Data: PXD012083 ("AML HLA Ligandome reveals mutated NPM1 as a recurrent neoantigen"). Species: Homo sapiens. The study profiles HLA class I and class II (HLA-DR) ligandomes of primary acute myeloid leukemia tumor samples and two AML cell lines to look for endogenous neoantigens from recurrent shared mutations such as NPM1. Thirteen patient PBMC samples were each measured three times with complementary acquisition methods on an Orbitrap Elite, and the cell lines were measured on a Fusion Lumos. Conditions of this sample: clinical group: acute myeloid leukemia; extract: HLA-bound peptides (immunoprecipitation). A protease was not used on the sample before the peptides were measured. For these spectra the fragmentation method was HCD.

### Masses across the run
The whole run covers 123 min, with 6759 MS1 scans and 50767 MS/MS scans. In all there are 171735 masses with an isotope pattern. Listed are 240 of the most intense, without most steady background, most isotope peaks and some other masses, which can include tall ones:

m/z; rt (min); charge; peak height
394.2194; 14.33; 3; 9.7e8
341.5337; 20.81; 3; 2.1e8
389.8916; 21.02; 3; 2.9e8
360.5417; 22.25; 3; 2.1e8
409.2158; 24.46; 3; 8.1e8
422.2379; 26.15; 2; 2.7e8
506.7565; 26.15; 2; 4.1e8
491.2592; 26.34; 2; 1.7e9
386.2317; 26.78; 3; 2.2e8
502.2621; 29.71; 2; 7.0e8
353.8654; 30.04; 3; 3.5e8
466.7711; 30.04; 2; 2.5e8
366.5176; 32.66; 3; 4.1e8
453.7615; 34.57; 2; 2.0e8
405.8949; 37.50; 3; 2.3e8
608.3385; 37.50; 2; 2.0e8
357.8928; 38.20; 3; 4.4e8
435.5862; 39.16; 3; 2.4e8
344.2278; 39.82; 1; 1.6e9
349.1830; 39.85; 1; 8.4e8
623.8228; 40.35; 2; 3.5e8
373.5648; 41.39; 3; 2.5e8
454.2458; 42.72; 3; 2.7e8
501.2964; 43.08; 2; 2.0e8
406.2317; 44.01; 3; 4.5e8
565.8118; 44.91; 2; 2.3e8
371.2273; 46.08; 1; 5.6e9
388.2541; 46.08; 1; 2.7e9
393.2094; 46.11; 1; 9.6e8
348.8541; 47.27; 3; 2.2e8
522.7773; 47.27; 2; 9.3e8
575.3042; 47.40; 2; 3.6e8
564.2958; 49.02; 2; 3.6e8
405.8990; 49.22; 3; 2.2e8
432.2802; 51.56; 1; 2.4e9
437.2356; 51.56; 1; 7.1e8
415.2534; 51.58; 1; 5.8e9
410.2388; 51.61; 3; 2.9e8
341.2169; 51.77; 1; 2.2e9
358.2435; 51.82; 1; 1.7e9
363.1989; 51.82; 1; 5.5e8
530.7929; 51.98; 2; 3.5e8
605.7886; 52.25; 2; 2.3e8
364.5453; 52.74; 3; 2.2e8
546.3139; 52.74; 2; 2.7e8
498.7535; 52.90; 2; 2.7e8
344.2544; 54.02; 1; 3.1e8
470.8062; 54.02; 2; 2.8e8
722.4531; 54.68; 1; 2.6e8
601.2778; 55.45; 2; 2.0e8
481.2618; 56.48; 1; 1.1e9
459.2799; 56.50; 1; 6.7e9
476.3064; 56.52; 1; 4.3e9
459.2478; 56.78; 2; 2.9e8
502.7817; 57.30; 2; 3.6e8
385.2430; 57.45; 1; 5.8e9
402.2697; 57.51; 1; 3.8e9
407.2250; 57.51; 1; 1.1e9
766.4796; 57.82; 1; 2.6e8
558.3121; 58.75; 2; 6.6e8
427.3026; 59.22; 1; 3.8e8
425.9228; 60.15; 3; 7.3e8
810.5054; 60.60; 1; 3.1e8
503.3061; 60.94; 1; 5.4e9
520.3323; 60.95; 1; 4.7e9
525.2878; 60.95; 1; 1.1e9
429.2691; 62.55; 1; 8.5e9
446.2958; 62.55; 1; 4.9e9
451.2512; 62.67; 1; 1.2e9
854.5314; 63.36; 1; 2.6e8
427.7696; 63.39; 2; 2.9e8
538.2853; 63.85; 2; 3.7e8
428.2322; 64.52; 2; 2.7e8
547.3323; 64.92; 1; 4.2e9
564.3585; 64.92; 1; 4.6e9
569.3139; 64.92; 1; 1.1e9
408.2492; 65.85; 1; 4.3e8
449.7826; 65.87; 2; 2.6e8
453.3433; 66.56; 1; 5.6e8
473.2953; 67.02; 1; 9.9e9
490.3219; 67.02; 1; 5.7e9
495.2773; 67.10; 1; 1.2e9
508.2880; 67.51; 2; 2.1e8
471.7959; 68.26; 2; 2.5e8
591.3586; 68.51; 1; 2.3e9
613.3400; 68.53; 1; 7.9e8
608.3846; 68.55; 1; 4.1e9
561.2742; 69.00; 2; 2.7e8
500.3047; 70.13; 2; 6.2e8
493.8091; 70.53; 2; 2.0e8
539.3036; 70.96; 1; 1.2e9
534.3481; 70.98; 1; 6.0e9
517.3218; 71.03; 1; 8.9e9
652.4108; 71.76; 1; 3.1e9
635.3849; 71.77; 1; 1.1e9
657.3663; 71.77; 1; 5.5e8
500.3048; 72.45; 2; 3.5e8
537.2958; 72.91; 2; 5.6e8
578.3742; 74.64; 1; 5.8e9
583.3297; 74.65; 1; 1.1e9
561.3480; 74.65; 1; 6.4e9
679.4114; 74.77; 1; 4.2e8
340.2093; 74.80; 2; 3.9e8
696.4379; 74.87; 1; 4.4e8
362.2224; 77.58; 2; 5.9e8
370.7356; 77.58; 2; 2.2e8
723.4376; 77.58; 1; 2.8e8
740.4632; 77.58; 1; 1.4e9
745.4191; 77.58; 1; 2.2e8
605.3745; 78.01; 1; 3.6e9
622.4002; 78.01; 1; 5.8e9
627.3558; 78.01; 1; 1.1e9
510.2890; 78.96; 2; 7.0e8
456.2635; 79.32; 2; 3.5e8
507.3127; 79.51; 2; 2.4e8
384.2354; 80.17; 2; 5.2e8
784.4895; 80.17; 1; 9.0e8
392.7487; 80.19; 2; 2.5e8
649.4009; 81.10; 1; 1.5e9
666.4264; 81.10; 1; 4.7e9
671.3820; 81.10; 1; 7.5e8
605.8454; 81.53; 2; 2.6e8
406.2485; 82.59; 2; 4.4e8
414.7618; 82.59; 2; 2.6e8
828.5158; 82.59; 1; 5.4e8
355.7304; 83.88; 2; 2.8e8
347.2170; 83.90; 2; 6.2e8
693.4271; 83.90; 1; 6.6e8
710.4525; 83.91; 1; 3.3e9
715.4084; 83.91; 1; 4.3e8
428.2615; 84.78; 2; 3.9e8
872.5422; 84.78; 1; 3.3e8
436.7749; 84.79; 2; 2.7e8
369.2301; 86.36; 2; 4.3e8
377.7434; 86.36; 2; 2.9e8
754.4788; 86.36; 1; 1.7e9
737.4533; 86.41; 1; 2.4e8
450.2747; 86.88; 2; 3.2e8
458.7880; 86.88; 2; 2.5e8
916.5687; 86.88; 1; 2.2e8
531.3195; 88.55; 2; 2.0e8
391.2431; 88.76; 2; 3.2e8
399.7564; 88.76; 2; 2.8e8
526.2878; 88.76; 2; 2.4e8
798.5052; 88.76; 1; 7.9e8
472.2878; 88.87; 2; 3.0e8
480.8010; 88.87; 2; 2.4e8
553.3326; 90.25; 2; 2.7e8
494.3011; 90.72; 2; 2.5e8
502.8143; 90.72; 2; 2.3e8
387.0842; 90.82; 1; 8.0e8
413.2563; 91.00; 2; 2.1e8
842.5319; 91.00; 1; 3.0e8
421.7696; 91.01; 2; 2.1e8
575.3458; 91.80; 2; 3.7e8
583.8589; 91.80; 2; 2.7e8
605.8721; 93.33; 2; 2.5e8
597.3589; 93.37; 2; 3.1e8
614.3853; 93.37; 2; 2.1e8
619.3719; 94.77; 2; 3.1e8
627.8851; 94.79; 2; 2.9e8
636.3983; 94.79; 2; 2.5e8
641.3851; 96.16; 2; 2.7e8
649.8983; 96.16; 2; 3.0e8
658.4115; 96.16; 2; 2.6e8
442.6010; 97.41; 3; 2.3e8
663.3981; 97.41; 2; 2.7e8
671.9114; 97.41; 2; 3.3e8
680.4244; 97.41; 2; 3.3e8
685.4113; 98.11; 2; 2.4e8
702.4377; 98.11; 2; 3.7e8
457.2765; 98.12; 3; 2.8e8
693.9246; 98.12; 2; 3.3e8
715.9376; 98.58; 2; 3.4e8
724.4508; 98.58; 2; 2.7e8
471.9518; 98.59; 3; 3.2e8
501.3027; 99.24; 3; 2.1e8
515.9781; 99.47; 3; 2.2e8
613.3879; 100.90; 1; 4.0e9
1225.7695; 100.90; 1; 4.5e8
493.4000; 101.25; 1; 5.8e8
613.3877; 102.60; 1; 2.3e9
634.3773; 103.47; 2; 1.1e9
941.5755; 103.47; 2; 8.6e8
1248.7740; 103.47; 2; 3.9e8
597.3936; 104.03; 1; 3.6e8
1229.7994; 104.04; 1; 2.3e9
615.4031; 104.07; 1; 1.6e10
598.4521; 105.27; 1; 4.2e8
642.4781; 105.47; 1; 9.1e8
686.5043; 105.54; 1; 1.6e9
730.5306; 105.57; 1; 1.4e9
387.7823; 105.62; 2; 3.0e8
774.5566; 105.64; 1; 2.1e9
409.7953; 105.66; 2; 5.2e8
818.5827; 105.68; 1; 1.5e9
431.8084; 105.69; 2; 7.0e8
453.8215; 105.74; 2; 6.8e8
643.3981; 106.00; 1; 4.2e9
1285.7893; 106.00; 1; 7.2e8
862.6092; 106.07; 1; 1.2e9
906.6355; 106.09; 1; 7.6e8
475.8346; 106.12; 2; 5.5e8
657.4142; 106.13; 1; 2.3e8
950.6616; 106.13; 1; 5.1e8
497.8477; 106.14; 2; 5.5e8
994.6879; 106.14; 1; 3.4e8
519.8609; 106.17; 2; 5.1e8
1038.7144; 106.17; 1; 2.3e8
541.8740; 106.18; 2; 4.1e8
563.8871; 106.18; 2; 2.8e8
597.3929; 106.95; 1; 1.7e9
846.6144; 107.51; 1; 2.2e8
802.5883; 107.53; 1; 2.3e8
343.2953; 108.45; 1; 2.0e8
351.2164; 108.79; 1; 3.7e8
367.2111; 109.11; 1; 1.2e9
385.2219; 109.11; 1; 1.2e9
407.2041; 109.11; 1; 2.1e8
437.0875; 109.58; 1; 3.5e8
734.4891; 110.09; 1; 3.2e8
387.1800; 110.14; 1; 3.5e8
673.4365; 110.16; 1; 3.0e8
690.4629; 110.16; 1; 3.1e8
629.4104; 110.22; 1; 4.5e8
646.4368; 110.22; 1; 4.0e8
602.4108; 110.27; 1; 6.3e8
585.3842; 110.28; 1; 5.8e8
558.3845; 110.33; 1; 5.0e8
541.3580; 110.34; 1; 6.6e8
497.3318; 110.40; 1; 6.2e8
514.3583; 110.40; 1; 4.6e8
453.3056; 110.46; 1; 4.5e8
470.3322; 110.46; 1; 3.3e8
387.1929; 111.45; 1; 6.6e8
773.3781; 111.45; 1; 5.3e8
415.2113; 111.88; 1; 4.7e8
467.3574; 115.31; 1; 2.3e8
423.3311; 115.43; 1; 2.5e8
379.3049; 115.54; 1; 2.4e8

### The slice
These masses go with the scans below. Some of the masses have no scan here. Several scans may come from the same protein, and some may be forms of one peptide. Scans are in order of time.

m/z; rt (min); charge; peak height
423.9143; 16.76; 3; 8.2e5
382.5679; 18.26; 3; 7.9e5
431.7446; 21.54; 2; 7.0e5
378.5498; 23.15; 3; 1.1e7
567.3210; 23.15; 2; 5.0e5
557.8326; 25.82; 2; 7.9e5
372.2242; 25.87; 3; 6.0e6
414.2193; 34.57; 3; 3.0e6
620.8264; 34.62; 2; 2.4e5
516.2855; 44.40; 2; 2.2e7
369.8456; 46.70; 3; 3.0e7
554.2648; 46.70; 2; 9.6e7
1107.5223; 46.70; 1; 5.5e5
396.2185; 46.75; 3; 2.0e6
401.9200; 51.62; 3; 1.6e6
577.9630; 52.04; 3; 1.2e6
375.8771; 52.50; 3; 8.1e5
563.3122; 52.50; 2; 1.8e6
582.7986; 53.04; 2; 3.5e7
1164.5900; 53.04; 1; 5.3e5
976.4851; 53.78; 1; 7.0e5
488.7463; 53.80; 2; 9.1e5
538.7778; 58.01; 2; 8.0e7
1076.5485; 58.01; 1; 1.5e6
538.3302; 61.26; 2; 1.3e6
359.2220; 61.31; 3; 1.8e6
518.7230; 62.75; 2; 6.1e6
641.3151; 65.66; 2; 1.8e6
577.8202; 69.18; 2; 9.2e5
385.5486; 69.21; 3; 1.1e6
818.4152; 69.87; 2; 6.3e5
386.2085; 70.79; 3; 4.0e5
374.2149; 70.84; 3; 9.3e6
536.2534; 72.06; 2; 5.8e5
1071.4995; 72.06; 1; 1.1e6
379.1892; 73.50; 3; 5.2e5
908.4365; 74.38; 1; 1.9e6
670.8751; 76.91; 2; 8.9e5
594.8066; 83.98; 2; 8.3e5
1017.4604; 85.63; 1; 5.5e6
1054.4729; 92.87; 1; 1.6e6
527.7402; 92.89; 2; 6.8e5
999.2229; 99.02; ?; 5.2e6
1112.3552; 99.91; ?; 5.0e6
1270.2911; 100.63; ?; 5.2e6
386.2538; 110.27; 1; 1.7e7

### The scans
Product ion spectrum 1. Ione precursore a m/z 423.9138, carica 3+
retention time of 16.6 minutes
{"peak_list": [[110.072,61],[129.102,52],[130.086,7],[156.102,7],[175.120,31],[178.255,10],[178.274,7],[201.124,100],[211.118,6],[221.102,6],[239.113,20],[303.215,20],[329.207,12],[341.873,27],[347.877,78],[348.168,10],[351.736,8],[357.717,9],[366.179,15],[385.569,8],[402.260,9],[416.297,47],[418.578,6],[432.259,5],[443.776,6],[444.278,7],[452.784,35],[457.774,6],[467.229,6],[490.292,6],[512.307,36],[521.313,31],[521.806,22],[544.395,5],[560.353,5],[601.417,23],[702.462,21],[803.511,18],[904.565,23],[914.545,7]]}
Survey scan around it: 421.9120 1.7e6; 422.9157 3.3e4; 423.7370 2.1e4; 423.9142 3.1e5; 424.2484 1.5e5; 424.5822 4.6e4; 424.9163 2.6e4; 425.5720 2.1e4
Likeliest peptide: DIHTTTGKIKR
Confidence in the match: 99%
Protein: Phosphatidylserine synthase 1 (PTDSS1, P48651)
Fragment matches: 175.120 = y1+, 303.215 = y2+, 416.297 = y3+, 544.395 = y4+, 601.417 = y5+, 702.462 = y6+, 351.736 = y6++, 803.511 = y7+, 402.260 = y7++, 904.565 = y8+, 452.784 = y8++, 521.313 = y9++, 347.877 = y9+++, 366.179 = b3+, 467.229 = b4+, 443.776 = y8-H2O++, 512.307 = y9-H2O++, 348.168 = b3-H2O+, 201.124 = a2+, 211.118 = HT-CO internal, 221.102 = HT-H2O internal, 239.113 = HT internal, 110.072 = imm(H)

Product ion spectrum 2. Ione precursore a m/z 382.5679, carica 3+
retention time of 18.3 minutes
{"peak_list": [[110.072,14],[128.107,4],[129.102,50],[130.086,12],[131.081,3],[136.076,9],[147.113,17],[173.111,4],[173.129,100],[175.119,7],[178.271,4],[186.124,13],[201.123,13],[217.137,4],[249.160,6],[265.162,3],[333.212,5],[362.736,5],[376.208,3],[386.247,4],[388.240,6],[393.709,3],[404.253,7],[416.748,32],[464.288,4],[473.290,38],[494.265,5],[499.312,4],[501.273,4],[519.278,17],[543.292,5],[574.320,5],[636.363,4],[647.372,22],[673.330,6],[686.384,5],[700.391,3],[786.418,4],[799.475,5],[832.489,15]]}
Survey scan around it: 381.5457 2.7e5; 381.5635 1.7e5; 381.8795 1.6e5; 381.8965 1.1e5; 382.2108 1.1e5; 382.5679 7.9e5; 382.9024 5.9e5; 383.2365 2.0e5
Likeliest peptide: SIIGKKGESVK
Confidence in the match: 99%
Protein: Poly(rC)-binding protein 2 (PCBP2, Q15366) (or a close relative)
Fragment matches: 147.113 = y1+, 333.212 = y3+, 519.278 = y5+, 647.372 = y6+, 388.240 = y7++, 832.489 = y8+, 416.748 = y8++, 473.290 = y9++, 201.123 = b2+, 129.102 = y1-H2O+, 130.086 = y1-NH3+, 464.288 = y9-H2O++, 173.129 = a2+, 186.124 = GK internal

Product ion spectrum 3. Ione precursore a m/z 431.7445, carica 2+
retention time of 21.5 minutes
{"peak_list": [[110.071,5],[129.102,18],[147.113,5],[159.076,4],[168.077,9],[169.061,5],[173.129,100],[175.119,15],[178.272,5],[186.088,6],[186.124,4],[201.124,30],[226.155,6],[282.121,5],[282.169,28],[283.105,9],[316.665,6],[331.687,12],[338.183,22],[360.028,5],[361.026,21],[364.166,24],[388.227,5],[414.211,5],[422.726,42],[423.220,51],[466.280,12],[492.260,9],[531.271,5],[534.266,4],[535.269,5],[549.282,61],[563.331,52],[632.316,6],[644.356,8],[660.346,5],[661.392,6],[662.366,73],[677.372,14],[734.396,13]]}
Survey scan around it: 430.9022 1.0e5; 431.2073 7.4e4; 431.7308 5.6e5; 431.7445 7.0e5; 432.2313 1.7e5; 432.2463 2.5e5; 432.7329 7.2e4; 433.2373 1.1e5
Likeliest peptide: SLIGKGGCK
Confidence in the match: 99%
Protein: Poly(rC)-binding protein 2 (PCBP2, Q15366) (or a close relative)
Fragment matches: 147.113 = y1+, 364.166 = y4+, 492.260 = y5+, 549.282 = y6+, 662.366 = y7+, 331.687 = y7++, 388.227 = y8++, 201.124 = b2+, 129.102 = y1-H2O+, 173.129 = a2+, 186.124 = GK internal

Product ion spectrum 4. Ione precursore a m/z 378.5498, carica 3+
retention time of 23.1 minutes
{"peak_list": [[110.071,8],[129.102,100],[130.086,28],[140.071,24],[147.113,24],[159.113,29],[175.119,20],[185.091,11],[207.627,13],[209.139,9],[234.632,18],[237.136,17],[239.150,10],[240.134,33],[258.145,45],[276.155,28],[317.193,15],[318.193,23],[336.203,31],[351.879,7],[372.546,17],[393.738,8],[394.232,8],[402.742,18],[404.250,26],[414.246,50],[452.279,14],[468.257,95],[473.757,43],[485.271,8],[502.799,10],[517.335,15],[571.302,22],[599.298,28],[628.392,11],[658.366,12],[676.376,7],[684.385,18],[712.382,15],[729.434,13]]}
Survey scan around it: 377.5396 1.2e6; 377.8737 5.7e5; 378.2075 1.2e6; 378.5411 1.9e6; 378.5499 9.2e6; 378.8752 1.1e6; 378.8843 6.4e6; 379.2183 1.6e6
Likeliest peptide: ETVRMIKEK
Confidence in the match: 99%
Protein: Actin-related protein 2 (ACTR2, P61160)
Fragment matches: 147.113 = y1+, 276.155 = y2+, 404.250 = y3+, 517.335 = y4+, 402.742 = y6++, 452.279 = y7++, 502.799 = y8++, 129.102 = y1-H2O+, 130.086 = y1-NH3+, 258.145 = y2-H2O+, 393.738 = y6-H2O++, 394.232 = y6-NH3++, 468.257 = b4-H2O+, 234.632 = b4-H2O++, 599.298 = b5-H2O+, 712.382 = b6-H2O+, 372.546 = precursor-H2O+++

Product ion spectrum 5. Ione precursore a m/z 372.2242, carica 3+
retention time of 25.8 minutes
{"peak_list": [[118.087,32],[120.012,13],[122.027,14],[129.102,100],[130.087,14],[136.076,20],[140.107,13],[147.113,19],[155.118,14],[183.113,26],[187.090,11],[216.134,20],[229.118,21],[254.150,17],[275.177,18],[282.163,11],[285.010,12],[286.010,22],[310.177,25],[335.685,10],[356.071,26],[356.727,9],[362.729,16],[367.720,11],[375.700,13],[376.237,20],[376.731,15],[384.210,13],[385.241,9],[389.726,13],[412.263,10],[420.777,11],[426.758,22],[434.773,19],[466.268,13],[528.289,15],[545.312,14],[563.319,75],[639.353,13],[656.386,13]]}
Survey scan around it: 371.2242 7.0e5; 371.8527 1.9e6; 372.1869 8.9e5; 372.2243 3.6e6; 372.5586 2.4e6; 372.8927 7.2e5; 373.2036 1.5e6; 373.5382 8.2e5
Likeliest peptide: KNREKIVEV
Confidence in the match: 99%
Protein: Actin-related protein 2 (ACTR2, P61160)
Fragment matches: 118.087 = y1+, 528.289 = b4+, 656.386 = b5+, 385.241 = b6++, 434.773 = b7++, 229.118 = y2-H2O+, 639.353 = b5-NH3+, 376.237 = b6-H2O++

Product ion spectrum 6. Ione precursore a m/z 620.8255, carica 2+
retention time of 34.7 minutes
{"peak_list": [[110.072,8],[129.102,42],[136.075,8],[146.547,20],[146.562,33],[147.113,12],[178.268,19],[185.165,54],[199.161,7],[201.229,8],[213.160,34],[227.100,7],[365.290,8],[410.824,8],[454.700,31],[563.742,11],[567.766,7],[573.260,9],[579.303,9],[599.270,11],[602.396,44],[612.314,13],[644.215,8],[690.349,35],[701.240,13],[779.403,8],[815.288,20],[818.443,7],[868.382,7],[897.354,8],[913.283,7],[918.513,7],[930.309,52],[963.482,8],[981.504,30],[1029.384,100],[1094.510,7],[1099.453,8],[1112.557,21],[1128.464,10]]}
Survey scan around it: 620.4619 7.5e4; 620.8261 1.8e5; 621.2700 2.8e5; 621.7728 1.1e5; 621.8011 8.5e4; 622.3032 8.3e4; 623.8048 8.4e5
Likeliest peptide: KMYKPEVSMK
Confidence in the match: 99%
Protein: Protein diaphanous homolog 2 (DIAPH2, O60879)
Fragment matches: 147.113 = y1+, 690.349 = y6+, 818.443 = y7+, 981.504 = y8+, 1112.557 = y9+, 129.102 = y1-H2O+, 612.314 = precursor-NH3++, 136.075 = imm(Y)

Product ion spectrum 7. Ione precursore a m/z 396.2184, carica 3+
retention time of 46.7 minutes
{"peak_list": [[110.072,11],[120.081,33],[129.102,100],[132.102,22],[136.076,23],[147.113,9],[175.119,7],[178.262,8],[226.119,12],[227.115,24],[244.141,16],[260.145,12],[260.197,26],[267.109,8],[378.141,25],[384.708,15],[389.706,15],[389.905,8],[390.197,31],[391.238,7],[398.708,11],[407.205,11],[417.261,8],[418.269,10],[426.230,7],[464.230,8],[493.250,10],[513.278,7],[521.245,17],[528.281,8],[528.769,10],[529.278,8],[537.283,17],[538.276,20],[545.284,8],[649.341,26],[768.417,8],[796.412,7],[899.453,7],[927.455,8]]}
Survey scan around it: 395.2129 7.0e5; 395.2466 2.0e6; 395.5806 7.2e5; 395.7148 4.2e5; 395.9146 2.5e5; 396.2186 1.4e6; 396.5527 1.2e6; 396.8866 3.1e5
Likeliest peptide: SRYNKFMKI
Confidence in the match: 99%
Protein: Bifunctional 3'-5' exonuclease/ATP-dependent helicase WRN (WRN, Q14191)
Fragment matches: 132.102 = y1+, 260.197 = y2+, 391.238 = y3+, 244.141 = b2+, 407.205 = b3+, 521.245 = b4+, 649.341 = b5+, 796.412 = b6+, 398.708 = b6++, 927.455 = b7+, 464.230 = b7++, 528.281 = b8++, 227.115 = b2-NH3+, 389.706 = b6-H2O++, 390.197 = b6-NH3++, 493.250 = a4+, 768.417 = a6+, 899.453 = a7+, 260.145 = MK internal, 120.081 = imm(F), 136.076 = imm(Y)

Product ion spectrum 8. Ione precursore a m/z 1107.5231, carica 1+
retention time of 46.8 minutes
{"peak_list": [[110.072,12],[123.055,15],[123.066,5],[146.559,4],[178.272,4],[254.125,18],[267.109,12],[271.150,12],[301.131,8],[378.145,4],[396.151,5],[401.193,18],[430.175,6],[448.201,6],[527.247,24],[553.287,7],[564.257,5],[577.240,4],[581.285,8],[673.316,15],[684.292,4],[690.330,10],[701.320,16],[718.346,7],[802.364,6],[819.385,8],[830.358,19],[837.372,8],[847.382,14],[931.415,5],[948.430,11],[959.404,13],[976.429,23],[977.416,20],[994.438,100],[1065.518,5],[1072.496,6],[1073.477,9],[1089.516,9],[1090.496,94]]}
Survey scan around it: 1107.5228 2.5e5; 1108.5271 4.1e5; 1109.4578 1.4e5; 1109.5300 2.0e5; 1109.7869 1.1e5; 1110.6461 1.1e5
Likeliest peptide: NRFYHEEL
Confidence in the match: 99%
Protein: Splicing factor C9orf78 (C9orf78, Q9NZ63)
Fragment matches: 527.247 = y4+, 837.372 = y6+, 271.150 = b2+, 581.285 = b4+, 718.346 = b5+, 847.382 = b6+, 976.429 = b7+, 564.257 = b4-NH3+, 701.320 = b5-NH3+, 830.358 = b6-NH3+, 959.404 = b7-NH3+, 553.287 = a4+, 819.385 = a6+, 948.430 = a7+, 1089.516 = precursor-H2O+, 1090.496 = precursor-NH3+, 267.109 = HE internal, 301.131 = YH internal, 396.151 = HEE internal, 430.175 = YHE internal, 448.201 = FYH internal, 577.240 = FYHE internal, 110.072 = imm(H)

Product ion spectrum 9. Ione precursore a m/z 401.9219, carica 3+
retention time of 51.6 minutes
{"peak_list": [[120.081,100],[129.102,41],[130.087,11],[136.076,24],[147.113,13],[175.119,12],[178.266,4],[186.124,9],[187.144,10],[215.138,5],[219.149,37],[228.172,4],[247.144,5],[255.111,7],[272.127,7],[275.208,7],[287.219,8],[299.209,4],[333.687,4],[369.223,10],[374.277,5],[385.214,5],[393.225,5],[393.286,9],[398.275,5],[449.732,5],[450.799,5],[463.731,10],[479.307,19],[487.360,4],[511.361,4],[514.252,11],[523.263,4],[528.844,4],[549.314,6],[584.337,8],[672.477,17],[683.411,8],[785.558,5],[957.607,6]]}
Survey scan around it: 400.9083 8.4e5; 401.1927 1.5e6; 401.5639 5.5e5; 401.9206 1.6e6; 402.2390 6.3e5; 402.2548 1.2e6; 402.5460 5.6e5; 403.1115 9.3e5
Likeliest peptide: FVGDLGKIVKK
Confidence in the match: 99%
Protein: Antizyme inhibitor 1 (AZIN1, O14977)
Fragment matches: 147.113 = y1+, 275.208 = y2+, 374.277 = y3+, 487.360 = y4+, 672.477 = y6+, 785.558 = y7+, 393.286 = y7++, 450.799 = y8++, 957.607 = y9+, 479.307 = y9++, 528.844 = y10++, 247.144 = b2+, 129.102 = y1-H2O+, 130.087 = y1-NH3+, 219.149 = a2+, 186.124 = GK internal, 228.172 = VK internal, 272.127 = VGD internal, 299.209 = LGK internal, 398.275 = GKIV internal, 120.081 = imm(F)

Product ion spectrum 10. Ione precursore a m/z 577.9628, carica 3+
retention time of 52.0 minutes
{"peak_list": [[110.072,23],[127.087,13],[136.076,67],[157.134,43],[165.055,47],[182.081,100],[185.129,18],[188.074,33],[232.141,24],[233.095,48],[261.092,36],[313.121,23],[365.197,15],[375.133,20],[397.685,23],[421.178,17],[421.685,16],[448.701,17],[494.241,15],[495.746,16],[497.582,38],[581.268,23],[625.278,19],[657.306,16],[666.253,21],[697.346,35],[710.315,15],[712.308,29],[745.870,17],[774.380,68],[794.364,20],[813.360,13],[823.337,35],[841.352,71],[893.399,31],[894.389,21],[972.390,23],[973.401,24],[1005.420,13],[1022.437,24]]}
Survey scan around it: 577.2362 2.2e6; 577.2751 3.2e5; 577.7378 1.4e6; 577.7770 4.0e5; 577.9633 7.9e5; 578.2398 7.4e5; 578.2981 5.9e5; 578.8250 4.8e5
Likeliest peptide: ALGPGGVSMDEKKKEW
Confidence in the match: 60%
Protein: Surfeit locus protein 4 (SURF4, O15260), if the peptide is right
Fragment matches: 697.346 = y12++, 745.870 = y13++, 497.582 = y13+++, 774.380 = y14++, 185.129 = b2+, 157.134 = a2+
Likely interfering peptide: MENIHSEMY/2 at m/z 577.24, with 182.081 = y1+, 261.092 = b2+, 313.121 = y2+, 375.133 = b3+, 625.278 = b5+, 666.253 = y5+, 712.308 = b6+, 841.352 = b7+, 972.390 = b8+

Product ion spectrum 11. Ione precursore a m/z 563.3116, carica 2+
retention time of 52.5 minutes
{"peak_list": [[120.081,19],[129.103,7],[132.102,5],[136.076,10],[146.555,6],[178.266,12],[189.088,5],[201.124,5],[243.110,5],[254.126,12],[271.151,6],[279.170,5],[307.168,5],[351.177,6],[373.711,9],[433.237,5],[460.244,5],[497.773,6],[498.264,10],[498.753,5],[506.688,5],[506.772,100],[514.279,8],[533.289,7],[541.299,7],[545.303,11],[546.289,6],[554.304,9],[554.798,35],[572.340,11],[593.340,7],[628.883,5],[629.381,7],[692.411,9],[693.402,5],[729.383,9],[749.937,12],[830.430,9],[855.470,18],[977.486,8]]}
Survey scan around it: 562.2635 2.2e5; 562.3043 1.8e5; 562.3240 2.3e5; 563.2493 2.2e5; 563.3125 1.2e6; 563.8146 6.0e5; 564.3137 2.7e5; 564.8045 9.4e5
Likeliest peptide: NRYVGRTFI
Confidence in the match: 98%
Protein: Amidophosphoribosyltransferase (PPAT, Q06203)
Fragment matches: 132.102 = y1+, 279.170 = y2+, 593.340 = y5+, 692.411 = y6+, 855.470 = y7+, 271.151 = b2+, 533.289 = b4+, 373.711 = b6++, 497.773 = b8++, 254.126 = b2-NH3+, 729.383 = b6-NH3+, 830.430 = b7-NH3+, 977.486 = b8-NH3+, 554.304 = precursor-H2O++, 554.798 = precursor-NH3++, 120.081 = imm(F), 136.076 = imm(Y)

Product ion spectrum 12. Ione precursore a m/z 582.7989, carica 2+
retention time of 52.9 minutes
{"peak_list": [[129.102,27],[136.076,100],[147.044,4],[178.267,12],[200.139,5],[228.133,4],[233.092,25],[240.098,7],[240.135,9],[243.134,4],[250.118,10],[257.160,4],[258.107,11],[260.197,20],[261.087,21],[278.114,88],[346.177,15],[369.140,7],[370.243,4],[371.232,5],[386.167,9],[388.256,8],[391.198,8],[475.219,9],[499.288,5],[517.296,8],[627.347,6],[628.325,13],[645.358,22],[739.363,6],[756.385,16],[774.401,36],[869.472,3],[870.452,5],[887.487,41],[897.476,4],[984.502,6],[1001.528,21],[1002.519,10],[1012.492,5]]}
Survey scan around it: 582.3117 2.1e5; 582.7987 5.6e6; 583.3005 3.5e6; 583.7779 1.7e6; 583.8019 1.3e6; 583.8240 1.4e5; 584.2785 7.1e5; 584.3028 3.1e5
Likeliest peptide: YNIEQEQKL
Confidence in the match: 99%
Protein: Actin-related protein 2 (ACTR2, P61160)
Fragment matches: 260.197 = y2+, 388.256 = y3+, 517.296 = y4+, 645.358 = y5+, 774.401 = y6+, 887.487 = y7+, 1001.528 = y8+, 278.114 = b2+, 391.198 = b3+, 370.243 = y3-H2O+, 371.232 = y3-NH3+, 499.288 = y4-H2O+, 627.347 = y5-H2O+, 756.385 = y6-H2O+, 869.472 = y7-H2O+, 870.452 = y7-NH3+, 984.502 = y8-NH3+, 261.087 = b2-NH3+, 250.118 = a2+, 200.139 = NI-CO internal, 228.133 = NI internal, 240.098 = EQ-H2O internal, 243.134 = IE internal, 257.160 = QK internal, 258.107 = EQ internal, 386.167 = QEQ internal, 136.076 = imm(Y)

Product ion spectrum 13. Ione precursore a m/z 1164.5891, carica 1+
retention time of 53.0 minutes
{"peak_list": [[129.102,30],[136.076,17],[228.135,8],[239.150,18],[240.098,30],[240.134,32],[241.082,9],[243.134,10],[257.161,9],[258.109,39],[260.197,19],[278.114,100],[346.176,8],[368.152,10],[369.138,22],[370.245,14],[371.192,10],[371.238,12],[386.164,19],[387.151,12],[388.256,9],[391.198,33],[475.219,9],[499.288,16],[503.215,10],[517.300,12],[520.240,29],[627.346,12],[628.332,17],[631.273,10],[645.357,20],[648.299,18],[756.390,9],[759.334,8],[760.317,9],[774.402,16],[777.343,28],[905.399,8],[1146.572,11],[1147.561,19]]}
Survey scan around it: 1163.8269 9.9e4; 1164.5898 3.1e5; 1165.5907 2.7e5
The same neutral mass as scan 12, at another charge and at about the same time. Recurring here: that scan's b2+, b3+, y2+, y3+, y4+, y5+ and y6+.
Likeliest peptide: YNIEQEQKL
Confidence in the match: 99%
Protein: Actin-related protein 2 (ACTR2, P61160)
Fragment matches: 260.197 = y2+, 388.256 = y3+, 517.300 = y4+, 645.357 = y5+, 774.402 = y6+, 278.114 = b2+, 391.198 = b3+, 520.240 = b4+, 648.299 = b5+, 777.343 = b6+, 905.399 = b7+, 370.245 = y3-H2O+, 499.288 = y4-H2O+, 627.346 = y5-H2O+, 628.332 = y5-NH3+, 756.390 = y6-H2O+, 503.215 = b4-NH3+, 631.273 = b5-NH3+, 759.334 = b6-H2O+, 760.317 = b6-NH3+, 1146.572 = precursor-H2O+, 1147.561 = precursor-NH3+, 228.135 = NI internal, 240.098 = EQ-H2O internal, 243.134 = IE internal, 257.161 = QK internal, 258.109 = EQ internal, 369.138 = EQE-H2O internal, 371.192 = IEQ internal, 387.151 = EQE internal, 136.076 = imm(Y)

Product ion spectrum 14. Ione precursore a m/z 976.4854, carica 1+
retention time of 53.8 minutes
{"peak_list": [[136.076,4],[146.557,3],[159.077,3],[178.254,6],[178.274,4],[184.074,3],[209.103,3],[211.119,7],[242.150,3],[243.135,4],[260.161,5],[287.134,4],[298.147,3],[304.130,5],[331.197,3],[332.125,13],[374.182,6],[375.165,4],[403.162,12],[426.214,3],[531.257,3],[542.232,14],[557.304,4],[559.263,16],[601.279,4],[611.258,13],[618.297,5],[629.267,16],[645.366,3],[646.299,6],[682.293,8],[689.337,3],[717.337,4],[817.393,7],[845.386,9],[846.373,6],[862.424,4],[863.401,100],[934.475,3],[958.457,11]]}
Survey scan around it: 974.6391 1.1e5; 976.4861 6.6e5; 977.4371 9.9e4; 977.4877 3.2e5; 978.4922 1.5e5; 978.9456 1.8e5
Likeliest peptide: (pyro)-QGYARSAQL
Confidence in the match: 99%
Protein: Leukotriene C4 synthase (LTC4S, Q16873)
Fragment matches: 260.161 = y2+, 331.197 = y3+, 645.366 = y6+, 332.125 = b3+, 403.162 = b4+, 559.263 = b5+, 646.299 = b6+, 717.337 = b7+, 845.386 = b8+, 242.150 = y2-H2O+, 557.304 = y5-NH3+, 542.232 = b5-NH3+, 629.267 = b6-NH3+, 304.130 = a3+, 375.165 = a4+, 618.297 = a6+, 689.337 = a7+, 817.393 = a8+, 958.457 = precursor-H2O+, 287.134 = SAQ internal, 136.076 = imm(Y)

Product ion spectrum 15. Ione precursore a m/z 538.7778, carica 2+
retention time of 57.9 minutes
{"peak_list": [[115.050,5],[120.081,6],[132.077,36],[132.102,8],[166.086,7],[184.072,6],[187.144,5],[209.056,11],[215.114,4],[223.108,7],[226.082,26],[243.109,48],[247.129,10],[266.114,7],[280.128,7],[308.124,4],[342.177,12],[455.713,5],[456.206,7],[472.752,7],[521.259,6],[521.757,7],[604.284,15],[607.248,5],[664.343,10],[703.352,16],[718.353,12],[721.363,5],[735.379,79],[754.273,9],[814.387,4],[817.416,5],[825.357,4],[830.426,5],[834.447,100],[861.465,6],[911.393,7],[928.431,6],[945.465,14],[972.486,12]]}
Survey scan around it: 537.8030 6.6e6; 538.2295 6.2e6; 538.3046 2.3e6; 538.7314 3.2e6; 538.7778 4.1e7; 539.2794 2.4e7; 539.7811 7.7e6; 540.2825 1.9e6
Likeliest peptide: NQVARFNDL
Confidence in the match: 99%
Protein: Runt-related transcription factor 1 (RUNX1, Q01196) (or a close relative)
Fragment matches: 132.102 = y1+, 247.129 = y2+, 664.343 = y5+, 735.379 = y6+, 834.447 = y7+, 243.109 = b2+, 342.177 = b3+, 830.426 = b7+, 718.353 = y6-NH3+, 817.416 = y7-NH3+, 472.752 = y8-H2O++, 226.082 = b2-NH3+, 928.431 = b8-NH3+, 215.114 = a2+, 120.081 = imm(F)

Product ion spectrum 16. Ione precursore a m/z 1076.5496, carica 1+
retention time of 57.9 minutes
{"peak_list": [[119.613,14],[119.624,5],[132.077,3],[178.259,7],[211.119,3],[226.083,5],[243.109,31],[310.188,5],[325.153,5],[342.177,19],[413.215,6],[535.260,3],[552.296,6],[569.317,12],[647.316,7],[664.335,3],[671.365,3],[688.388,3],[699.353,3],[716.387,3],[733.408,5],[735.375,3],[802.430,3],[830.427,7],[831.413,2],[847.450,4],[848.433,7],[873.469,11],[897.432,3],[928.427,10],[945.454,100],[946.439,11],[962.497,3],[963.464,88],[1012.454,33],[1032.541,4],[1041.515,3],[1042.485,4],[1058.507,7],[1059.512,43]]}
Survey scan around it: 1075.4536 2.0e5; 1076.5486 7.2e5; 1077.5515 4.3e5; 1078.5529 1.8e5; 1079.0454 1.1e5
The same neutral mass as scan 15, in a different charge state and at about the same time. Shared peaks include that scan's b2+, b3+, b7+ and y6+.
Likeliest peptide: NQVARFNDL
Confidence in the match: 99%
Protein: Runt-related transcription factor 1 (RUNX1, Q01196) (or a close relative)
Fragment matches: 735.375 = y6+, 243.109 = b2+, 342.177 = b3+, 413.215 = b4+, 569.317 = b5+, 716.387 = b6+, 830.427 = b7+, 945.454 = b8+, 647.316 = y5-NH3+, 699.353 = b6-NH3+, 928.427 = b8-NH3+, 688.388 = a6+, 802.430 = a7+

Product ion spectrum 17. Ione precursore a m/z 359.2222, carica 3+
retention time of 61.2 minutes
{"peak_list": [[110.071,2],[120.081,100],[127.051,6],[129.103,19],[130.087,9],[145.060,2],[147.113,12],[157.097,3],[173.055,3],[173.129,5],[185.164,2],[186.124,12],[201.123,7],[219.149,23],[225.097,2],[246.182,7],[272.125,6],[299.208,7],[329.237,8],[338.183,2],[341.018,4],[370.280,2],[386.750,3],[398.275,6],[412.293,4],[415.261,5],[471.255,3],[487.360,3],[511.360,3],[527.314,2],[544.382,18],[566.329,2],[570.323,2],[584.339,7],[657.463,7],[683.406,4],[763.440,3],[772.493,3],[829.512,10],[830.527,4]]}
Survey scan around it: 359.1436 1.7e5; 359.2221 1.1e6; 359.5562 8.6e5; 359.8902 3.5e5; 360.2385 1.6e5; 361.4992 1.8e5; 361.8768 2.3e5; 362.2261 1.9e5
Compared with scan 9, the neutral mass is about 128.10 Da lighter. Recurring here: scan 9's y1+. Moved by the same mass, divided by the ion's charge: that scan's y3+ to 246.182 (y2+ here), y6+ to 544.382 (y5+ here), y7+ to 657.463 (y6+ here), y7++ to 329.237 (y6++ here), y8++ to 386.750 (y7++ here).
Likeliest peptide: FVGDLGKIVK
Confidence in the match: 99%
Protein: Antizyme inhibitor 1 (AZIN1, O14977)
Fragment matches: 147.113 = y1+, 246.182 = y2+, 487.360 = y4+, 544.382 = y5+, 657.463 = y6+, 329.237 = y6++, 772.493 = y7+, 386.750 = y7++, 829.512 = y8+, 415.261 = y8++, 129.103 = y1-H2O+, 130.087 = y1-NH3+, 219.149 = a2+, 145.060 = GD-CO internal, 157.097 = VG internal, 173.055 = GD internal, 186.124 = GK internal, 272.125 = VGD internal, 299.208 = LGK internal, 398.275 = GKIV internal, 412.293 = LGKI internal, 120.081 = imm(F)

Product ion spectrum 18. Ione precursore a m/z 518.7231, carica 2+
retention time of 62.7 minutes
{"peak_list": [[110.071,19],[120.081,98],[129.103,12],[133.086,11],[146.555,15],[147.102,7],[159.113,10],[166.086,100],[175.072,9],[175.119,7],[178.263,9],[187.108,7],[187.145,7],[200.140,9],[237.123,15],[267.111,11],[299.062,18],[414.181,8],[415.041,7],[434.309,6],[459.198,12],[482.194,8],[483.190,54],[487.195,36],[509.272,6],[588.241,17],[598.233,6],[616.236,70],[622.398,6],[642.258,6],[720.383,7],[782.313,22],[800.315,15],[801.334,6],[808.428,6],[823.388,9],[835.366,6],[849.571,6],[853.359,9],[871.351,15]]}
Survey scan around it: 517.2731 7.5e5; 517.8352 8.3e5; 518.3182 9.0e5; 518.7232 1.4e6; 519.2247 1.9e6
Likeliest peptide: DSFHEPSAF
Confidence in the match: 98%
Protein: Antizyme inhibitor 1 (AZIN1, O14977)
Fragment matches: 166.086 = y1+, 237.123 = y2+, 487.195 = b4+, 616.236 = b5+, 800.315 = b7+, 871.351 = b8+, 598.233 = b5-H2O+, 782.313 = b7-H2O+, 853.359 = b8-H2O+, 175.072 = a2+, 459.198 = a4+, 588.241 = a5+, 267.111 = HE internal, 110.071 = imm(H), 120.081 = imm(F)

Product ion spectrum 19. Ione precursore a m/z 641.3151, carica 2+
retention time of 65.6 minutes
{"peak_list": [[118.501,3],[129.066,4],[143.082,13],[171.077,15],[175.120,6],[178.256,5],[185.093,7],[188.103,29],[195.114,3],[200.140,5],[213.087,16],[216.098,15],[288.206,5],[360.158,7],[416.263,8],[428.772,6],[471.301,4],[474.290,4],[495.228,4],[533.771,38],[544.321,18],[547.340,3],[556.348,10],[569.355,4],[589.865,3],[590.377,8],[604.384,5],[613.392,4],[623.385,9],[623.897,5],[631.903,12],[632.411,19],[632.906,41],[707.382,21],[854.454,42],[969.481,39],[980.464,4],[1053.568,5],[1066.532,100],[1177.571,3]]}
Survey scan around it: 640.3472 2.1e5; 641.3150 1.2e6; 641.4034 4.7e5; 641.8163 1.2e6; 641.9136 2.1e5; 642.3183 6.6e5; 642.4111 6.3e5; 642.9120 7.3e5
Likeliest peptide: NTPDFYQQLR
Confidence in the match: 99%
Protein: cGMP-inhibited 3',5'-cyclic phosphodiesterase 3B (PDE3B, Q13370)
Fragment matches: 175.120 = y1+, 288.206 = y2+, 416.263 = y3+, 544.321 = y4+, 707.382 = y5+, 854.454 = y6+, 969.481 = y7+, 1066.532 = y8+, 533.771 = y8++, 216.098 = b2+, 188.103 = a2+, 185.093 = PD-CO internal, 213.087 = PD internal, 360.158 = PDF internal

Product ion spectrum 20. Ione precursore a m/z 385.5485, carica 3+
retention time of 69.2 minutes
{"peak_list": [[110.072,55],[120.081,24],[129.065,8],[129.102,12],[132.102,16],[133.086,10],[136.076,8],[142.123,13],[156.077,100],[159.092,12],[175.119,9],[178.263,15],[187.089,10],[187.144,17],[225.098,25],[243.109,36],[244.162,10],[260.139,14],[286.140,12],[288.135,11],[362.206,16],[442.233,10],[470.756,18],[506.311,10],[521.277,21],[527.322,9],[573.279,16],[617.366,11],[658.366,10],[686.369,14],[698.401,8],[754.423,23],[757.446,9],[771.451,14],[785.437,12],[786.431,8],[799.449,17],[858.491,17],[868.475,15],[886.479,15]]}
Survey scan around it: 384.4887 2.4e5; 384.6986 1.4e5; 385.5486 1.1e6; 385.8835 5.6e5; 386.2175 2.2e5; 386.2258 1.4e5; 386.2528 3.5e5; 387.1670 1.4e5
Likeliest peptide: ITWERIISH
Confidence in the match: 99%
Protein: Phosphatidylserine synthase 1 (PTDSS1, P48651)
Fragment matches: 156.077 = y1+, 243.109 = y2+, 754.423 = y6+, 470.756 = y7++, 521.277 = y8++, 686.369 = b5+, 799.449 = b6+, 225.098 = y2-H2O+, 187.144 = a2+, 658.366 = a5+, 771.451 = a6+, 260.139 = TW-CO internal, 288.135 = TW internal, 573.279 = TWER internal, 110.072 = imm(H), 159.092 = imm(W)

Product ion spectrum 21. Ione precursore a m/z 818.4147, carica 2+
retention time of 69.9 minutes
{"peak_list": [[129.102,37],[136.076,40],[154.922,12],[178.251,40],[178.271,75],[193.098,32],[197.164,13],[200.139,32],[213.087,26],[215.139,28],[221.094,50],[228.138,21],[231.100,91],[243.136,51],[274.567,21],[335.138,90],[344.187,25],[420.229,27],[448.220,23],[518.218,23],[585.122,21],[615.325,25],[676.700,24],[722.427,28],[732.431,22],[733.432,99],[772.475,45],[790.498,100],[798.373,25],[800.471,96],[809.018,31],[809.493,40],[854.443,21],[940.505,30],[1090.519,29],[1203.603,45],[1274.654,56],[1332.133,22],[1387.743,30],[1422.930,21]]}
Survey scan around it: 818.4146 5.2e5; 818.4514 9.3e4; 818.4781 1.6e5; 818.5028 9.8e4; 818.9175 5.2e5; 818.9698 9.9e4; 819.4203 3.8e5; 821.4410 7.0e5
Likeliest peptide: GYNIEQEQKLALET
Confidence in the match: 99%
Protein: Actin-related protein 2 (ACTR2, P61160)
Fragment matches: 221.094 = b2+, 335.138 = b3+, 448.220 = b4+, 1090.519 = b9+, 1203.603 = b10+, 1274.654 = b11+, 1387.743 = b12+, 231.100 = y2-H2O+, 344.187 = y3-H2O+, 193.098 = a2+, 420.229 = a4+, 136.076 = imm(Y)

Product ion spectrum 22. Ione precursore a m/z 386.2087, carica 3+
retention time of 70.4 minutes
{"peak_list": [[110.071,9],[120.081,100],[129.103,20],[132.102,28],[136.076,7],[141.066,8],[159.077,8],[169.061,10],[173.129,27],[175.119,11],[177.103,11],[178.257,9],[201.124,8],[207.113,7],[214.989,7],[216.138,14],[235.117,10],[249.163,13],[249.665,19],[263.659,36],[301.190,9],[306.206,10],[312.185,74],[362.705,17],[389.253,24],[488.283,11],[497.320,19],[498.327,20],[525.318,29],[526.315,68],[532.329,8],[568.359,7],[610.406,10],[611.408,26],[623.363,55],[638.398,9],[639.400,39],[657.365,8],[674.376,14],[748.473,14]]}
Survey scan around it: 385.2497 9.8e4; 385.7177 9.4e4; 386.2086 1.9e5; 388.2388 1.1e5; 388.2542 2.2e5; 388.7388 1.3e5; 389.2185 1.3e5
Likeliest peptide: EGFSLPHLTR
Confidence in the match: 90%
Protein: Actin-related protein 2 (ACTR2, P61160)
Fragment matches: 175.119 = y1+, 389.253 = y3+, 526.315 = y4+, 263.659 = y4++, 623.363 = y5+, 312.185 = y5++, 169.061 = b2-H2O+, 159.077 = a2+, 173.129 = SL-CO internal, 201.124 = SL internal, 235.117 = PH internal, 110.071 = imm(H), 120.081 = imm(F)

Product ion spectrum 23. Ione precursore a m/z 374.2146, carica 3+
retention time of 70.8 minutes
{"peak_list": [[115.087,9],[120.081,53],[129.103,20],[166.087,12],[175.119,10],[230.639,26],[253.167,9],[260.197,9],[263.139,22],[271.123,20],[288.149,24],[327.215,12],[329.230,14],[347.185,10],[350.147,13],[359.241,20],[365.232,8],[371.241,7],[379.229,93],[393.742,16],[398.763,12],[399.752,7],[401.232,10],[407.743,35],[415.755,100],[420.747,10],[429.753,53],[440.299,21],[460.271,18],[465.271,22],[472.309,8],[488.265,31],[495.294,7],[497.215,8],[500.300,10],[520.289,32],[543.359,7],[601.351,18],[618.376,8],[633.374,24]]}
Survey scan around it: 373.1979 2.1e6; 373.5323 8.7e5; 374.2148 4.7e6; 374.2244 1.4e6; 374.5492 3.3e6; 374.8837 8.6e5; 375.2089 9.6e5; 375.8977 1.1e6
Likeliest peptide: MRSLLRTPF
Confidence in the match: 99%
Protein: Multiple coagulation factor deficiency protein 2 (MCFD2, Q8NI22)
Fragment matches: 166.087 = y1+, 263.139 = y2+, 520.289 = y4+, 633.374 = y5+, 495.294 = y8++, 288.149 = b2+, 488.265 = b4+, 601.351 = b5+, 379.229 = b6++, 429.753 = b7++, 271.123 = b2-NH3+, 420.747 = b7-H2O++, 347.185 = a3+, 460.271 = a4+, 371.241 = LRT internal, 120.081 = imm(F)

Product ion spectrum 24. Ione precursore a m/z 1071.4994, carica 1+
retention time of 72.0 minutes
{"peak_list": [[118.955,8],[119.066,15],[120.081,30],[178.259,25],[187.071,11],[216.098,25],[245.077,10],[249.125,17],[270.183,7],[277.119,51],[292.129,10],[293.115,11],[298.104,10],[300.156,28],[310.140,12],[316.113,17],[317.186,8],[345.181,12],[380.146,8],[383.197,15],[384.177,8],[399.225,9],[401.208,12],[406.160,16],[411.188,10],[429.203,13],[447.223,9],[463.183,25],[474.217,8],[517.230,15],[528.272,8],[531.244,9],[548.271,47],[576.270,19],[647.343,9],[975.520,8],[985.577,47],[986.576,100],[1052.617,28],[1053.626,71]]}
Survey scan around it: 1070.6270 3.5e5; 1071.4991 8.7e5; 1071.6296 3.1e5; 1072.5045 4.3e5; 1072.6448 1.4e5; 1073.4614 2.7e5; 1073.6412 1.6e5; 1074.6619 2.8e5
Likeliest peptide: FEEGLVSQY
Confidence in the match: 99%
Protein: Nucleolar complex protein 3 homolog (NOC3L, Q8WTT2)
Fragment matches: 310.140 = y2+, 277.119 = b2+, 406.160 = b3+, 463.183 = b4+, 576.270 = b5+, 292.129 = y2-H2O+, 249.125 = a2+, 548.271 = a5+, 270.183 = GLV internal, 298.104 = EEG-H2O internal, 300.156 = EGL internal, 316.113 = EEG internal, 399.225 = EGLV internal, 120.081 = imm(F)

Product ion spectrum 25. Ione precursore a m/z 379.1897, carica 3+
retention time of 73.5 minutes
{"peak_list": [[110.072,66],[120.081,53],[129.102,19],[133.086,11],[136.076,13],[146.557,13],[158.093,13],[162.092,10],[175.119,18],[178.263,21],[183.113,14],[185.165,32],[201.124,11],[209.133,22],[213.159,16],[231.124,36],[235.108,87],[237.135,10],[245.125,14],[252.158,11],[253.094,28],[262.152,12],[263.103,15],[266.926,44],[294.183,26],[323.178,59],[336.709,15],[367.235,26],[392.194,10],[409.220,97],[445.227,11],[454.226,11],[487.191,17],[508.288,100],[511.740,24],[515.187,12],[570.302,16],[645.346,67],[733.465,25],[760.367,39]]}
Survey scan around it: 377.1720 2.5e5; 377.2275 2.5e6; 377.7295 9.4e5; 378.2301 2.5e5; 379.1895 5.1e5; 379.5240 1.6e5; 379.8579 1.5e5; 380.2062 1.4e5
Likeliest peptide: IDFDHVFSR
Confidence in the match: 99%
Protein: Protein cramped-like (CRAMP1, Q96RY5)
Fragment matches: 175.119 = y1+, 262.152 = y2+, 409.220 = y3+, 508.288 = y4+, 645.346 = y5+, 323.178 = y5++, 760.367 = y6+, 454.226 = y7++, 511.740 = y8++, 158.093 = y1-NH3+, 245.125 = y2-NH3+, 392.194 = y3-NH3+, 445.227 = y7-H2O++, 201.124 = a2+, 235.108 = FS internal, 237.135 = HV internal, 253.094 = DH internal, 263.103 = DF internal, 515.187 = DFDH internal, 110.072 = imm(H), 120.081 = imm(F)

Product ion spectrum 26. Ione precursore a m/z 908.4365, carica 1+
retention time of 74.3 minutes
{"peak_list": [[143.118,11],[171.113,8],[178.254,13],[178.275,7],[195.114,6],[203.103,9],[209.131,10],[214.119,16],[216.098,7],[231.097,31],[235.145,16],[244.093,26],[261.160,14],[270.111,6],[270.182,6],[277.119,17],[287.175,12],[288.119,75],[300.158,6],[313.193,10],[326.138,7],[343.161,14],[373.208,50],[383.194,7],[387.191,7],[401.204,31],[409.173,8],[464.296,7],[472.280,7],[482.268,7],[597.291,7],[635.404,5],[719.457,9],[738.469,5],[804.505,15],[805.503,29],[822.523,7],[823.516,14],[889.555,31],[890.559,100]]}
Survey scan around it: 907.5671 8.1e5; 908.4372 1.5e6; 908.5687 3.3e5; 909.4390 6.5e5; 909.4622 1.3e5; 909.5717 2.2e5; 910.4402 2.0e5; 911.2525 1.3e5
Likeliest peptide: TEGIVNEF
Confidence in the match: 98%
Protein: cGMP-inhibited 3',5'-cyclic phosphodiesterase 3B (PDE3B, Q13370)
Fragment matches: 409.173 = y3+, 231.097 = b2+, 288.119 = b3+, 401.204 = b4+, 277.119 = y2-H2O+, 383.194 = b4-H2O+, 482.268 = b5-H2O+, 597.291 = b6-NH3+, 203.103 = a2+, 373.208 = a4+, 270.182 = GIV internal, 300.158 = EGI internal, 343.161 = VNE internal

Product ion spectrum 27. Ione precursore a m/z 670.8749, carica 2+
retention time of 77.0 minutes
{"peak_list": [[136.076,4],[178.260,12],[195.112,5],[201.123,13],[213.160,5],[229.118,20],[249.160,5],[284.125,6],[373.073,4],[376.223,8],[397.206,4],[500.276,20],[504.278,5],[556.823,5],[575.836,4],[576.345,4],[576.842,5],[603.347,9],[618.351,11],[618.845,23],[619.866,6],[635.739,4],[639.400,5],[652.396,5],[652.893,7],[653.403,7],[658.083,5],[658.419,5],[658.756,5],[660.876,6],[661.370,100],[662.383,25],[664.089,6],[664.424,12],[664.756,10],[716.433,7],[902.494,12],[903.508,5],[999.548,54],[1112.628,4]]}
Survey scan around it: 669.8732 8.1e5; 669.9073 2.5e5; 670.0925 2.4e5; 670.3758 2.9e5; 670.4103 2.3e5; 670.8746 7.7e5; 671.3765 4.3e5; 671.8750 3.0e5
Likeliest peptide: EVLPGEIVEISR
Confidence in the match: 99%
Protein: Amidophosphoribosyltransferase (PPAT, Q06203)
Fragment matches: 504.278 = y4+, 603.347 = y5+, 716.433 = y6+, 902.494 = y8+, 999.548 = y9+, 500.276 = y9++, 1112.628 = y10+, 556.823 = y10++, 229.118 = b2+, 201.123 = a2+, 284.125 = PGE internal, 397.206 = LPGE internal

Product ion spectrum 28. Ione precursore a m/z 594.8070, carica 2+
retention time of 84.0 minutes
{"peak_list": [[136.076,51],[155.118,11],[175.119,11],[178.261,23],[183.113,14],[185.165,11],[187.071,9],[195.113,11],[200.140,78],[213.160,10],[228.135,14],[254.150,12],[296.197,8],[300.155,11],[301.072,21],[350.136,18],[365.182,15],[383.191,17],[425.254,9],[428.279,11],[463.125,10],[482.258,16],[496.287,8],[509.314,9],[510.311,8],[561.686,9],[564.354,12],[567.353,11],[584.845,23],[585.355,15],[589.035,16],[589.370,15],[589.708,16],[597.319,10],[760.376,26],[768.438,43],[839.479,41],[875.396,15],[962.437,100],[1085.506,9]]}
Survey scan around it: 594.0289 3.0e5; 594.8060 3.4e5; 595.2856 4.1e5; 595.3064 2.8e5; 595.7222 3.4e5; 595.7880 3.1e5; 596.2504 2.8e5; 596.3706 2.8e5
Likeliest peptide: DAYAGFIIYR
Confidence in the match: 99%
Protein: Bifunctional 3'-5' exonuclease/ATP-dependent helicase WRN (WRN, Q14191)
Fragment matches: 175.119 = y1+, 564.354 = y4+, 768.438 = y6+, 839.479 = y7+, 187.071 = b2+, 350.136 = b3+, 136.076 = imm(Y)

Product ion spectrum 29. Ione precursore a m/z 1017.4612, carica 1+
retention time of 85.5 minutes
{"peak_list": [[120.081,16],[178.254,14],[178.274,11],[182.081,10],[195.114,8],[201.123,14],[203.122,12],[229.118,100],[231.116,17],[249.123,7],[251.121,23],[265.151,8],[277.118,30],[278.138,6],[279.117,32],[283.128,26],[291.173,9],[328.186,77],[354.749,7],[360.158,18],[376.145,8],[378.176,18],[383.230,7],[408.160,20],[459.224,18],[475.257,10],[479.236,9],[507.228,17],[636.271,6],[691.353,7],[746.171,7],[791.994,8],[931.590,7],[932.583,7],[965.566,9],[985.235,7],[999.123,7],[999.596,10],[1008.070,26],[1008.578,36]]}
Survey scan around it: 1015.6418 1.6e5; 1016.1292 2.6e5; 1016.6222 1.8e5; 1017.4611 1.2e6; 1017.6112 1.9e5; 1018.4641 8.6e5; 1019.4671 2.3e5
Likeliest peptide: VEVMFETY
Confidence in the match: 99%
Protein: Actin-related protein 2 (ACTR2, P61160)
Fragment matches: 182.081 = y1+, 283.128 = y2+, 229.118 = b2+, 328.186 = b3+, 459.224 = b4+, 201.123 = a2+, 360.158 = EVM internal, 408.160 = MFE internal, 507.228 = EVMF internal, 120.081 = imm(F)

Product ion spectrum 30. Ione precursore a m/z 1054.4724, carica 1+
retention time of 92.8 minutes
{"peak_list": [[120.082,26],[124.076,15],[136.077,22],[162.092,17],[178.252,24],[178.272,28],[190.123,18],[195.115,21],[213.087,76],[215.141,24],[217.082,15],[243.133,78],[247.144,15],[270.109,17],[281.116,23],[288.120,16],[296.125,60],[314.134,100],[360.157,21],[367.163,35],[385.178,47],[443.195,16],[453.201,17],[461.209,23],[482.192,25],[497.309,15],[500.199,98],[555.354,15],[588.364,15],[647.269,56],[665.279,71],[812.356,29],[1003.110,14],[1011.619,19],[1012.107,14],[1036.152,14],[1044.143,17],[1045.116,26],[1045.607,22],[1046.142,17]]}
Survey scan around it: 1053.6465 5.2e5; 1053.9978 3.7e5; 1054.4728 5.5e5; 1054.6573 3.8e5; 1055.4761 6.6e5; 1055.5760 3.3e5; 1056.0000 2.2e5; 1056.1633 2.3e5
Likeliest peptide: IEFPDTADF
Confidence in the match: 90%
Protein: cGMP-inhibited 3',5'-cyclic phosphodiesterase 3B (PDE3B, Q13370)
Fragment matches: 281.116 = y2+, 453.201 = y4+, 665.279 = y6+, 812.356 = y7+, 243.133 = b2+, 647.269 = y6-H2O+, 215.141 = a2+, 270.109 = DTA-H2O internal, 288.120 = DTA internal, 296.125 = PDT-H2O internal, 314.134 = PDT internal, 360.157 = FPD internal, 461.209 = FPDT internal, 500.199 = PDTAD internal, 120.082 = imm(F)

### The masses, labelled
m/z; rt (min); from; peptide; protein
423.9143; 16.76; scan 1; DIHTTTGKIKR; PTDSS1
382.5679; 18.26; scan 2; SIIGKKGESVK; PCBP2 (or a close relative)
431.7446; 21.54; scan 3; SLIGKGGCK; PCBP2 (or a close relative)
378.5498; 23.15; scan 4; ETVRMIKEK; ACTR2
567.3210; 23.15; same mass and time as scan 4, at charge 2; ETVRMIKEK; ACTR2
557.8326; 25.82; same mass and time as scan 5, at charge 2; KNREKIVEV; ACTR2
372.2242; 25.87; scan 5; KNREKIVEV; ACTR2
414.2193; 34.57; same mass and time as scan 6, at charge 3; KMYKPEVSMK; DIAPH2
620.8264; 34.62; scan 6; KMYKPEVSMK; DIAPH2
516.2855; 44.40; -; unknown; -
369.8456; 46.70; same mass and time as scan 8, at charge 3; NRFYHEEL; C9orf78
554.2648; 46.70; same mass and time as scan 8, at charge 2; NRFYHEEL; C9orf78
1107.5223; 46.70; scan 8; NRFYHEEL; C9orf78
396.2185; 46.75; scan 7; SRYNKFMKI; WRN
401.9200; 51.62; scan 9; FVGDLGKIVKK; AZIN1
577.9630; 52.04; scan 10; ALGPGGVSMDEKKKEW (uncertain); SURF4, if the peptide is right
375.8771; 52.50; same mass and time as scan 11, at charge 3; NRYVGRTFI; PPAT
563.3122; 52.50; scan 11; NRYVGRTFI; PPAT
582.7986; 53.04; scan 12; YNIEQEQKL; ACTR2
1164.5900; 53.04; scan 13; YNIEQEQKL; ACTR2
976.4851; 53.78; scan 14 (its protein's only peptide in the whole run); (pyro)-QGYARSAQL; LTC4S (rests on one peptide)
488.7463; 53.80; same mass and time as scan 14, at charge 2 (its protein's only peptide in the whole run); (pyro)-QGYARSAQL; LTC4S (rests on one peptide)
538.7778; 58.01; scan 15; NQVARFNDL; RUNX1 (or a close relative)
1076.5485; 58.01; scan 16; NQVARFNDL; RUNX1 (or a close relative)
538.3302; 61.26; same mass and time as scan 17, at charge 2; FVGDLGKIVK; AZIN1
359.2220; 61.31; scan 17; FVGDLGKIVK; AZIN1
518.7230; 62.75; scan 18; DSFHEPSAF; AZIN1
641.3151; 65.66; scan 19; NTPDFYQQLR; PDE3B
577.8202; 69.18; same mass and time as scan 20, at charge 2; ITWERIISH; PTDSS1
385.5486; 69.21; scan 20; ITWERIISH; PTDSS1
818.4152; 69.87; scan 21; GYNIEQEQKLALET; ACTR2
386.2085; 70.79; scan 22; EGFSLPHLTR; ACTR2
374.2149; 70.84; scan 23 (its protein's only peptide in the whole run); MRSLLRTPF; MCFD2 (rests on one peptide)
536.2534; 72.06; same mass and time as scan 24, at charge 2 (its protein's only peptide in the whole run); FEEGLVSQY; NOC3L (rests on one peptide)
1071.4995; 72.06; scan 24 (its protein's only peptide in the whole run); FEEGLVSQY; NOC3L (rests on one peptide)
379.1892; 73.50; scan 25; IDFDHVFSR; CRAMP1
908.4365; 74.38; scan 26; TEGIVNEF; PDE3B
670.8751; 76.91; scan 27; EVLPGEIVEISR; PPAT
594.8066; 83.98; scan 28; DAYAGFIIYR; WRN
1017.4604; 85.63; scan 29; VEVMFETY; ACTR2
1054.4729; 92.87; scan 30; IEFPDTADF; PDE3B
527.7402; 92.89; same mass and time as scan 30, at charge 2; IEFPDTADF; PDE3B
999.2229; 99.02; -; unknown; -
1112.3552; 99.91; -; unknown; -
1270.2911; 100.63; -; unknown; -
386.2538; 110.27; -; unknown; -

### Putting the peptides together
- Scans 1 and 20: 2 peptides of Phosphatidylserine synthase 1 (PTDSS1, P48651). These scans cover residues 156-164 and 252-262 of its 473 residues.
- Scans 2 and 3: 2 peptides of Poly(rC)-binding protein 2 (PCBP2, Q15366). These scans cover residues 27-37 and 111-119 of its 365 residues. Each could also come from a close relative.
- Scans 4, 5, 12, 13, 21, 22 and 29: 6 peptides of Actin-related protein 2 (ACTR2, P61160). These scans cover residues 118-131, 171-180, 211-219 and 224-237 of its 394 residues.
- Scans 7 and 28: 2 peptides of Bifunctional 3'-5' exonuclease/ATP-dependent helicase WRN (WRN, Q14191). These scans cover residues 216-225 and 1032-1040 of its 1432 residues.
- Scans 9, 17 and 18: 3 peptides of Antizyme inhibitor 1 (AZIN1, O14977). These scans cover residues 41-51 and 387-395 of its 448 residues.
- Scans 11 and 27: 2 peptides of Amidophosphoribosyltransferase (PPAT, Q06203). These scans cover residues 249-260 and 350-358 of its 517 residues.
- Scans 19, 26 and 30: 3 peptides of cGMP-inhibited 3',5'-cyclic phosphodiesterase 3B (PDE3B, Q13370). These scans cover residues 535-543, 560-569 and 952-959 of its 1112 residues.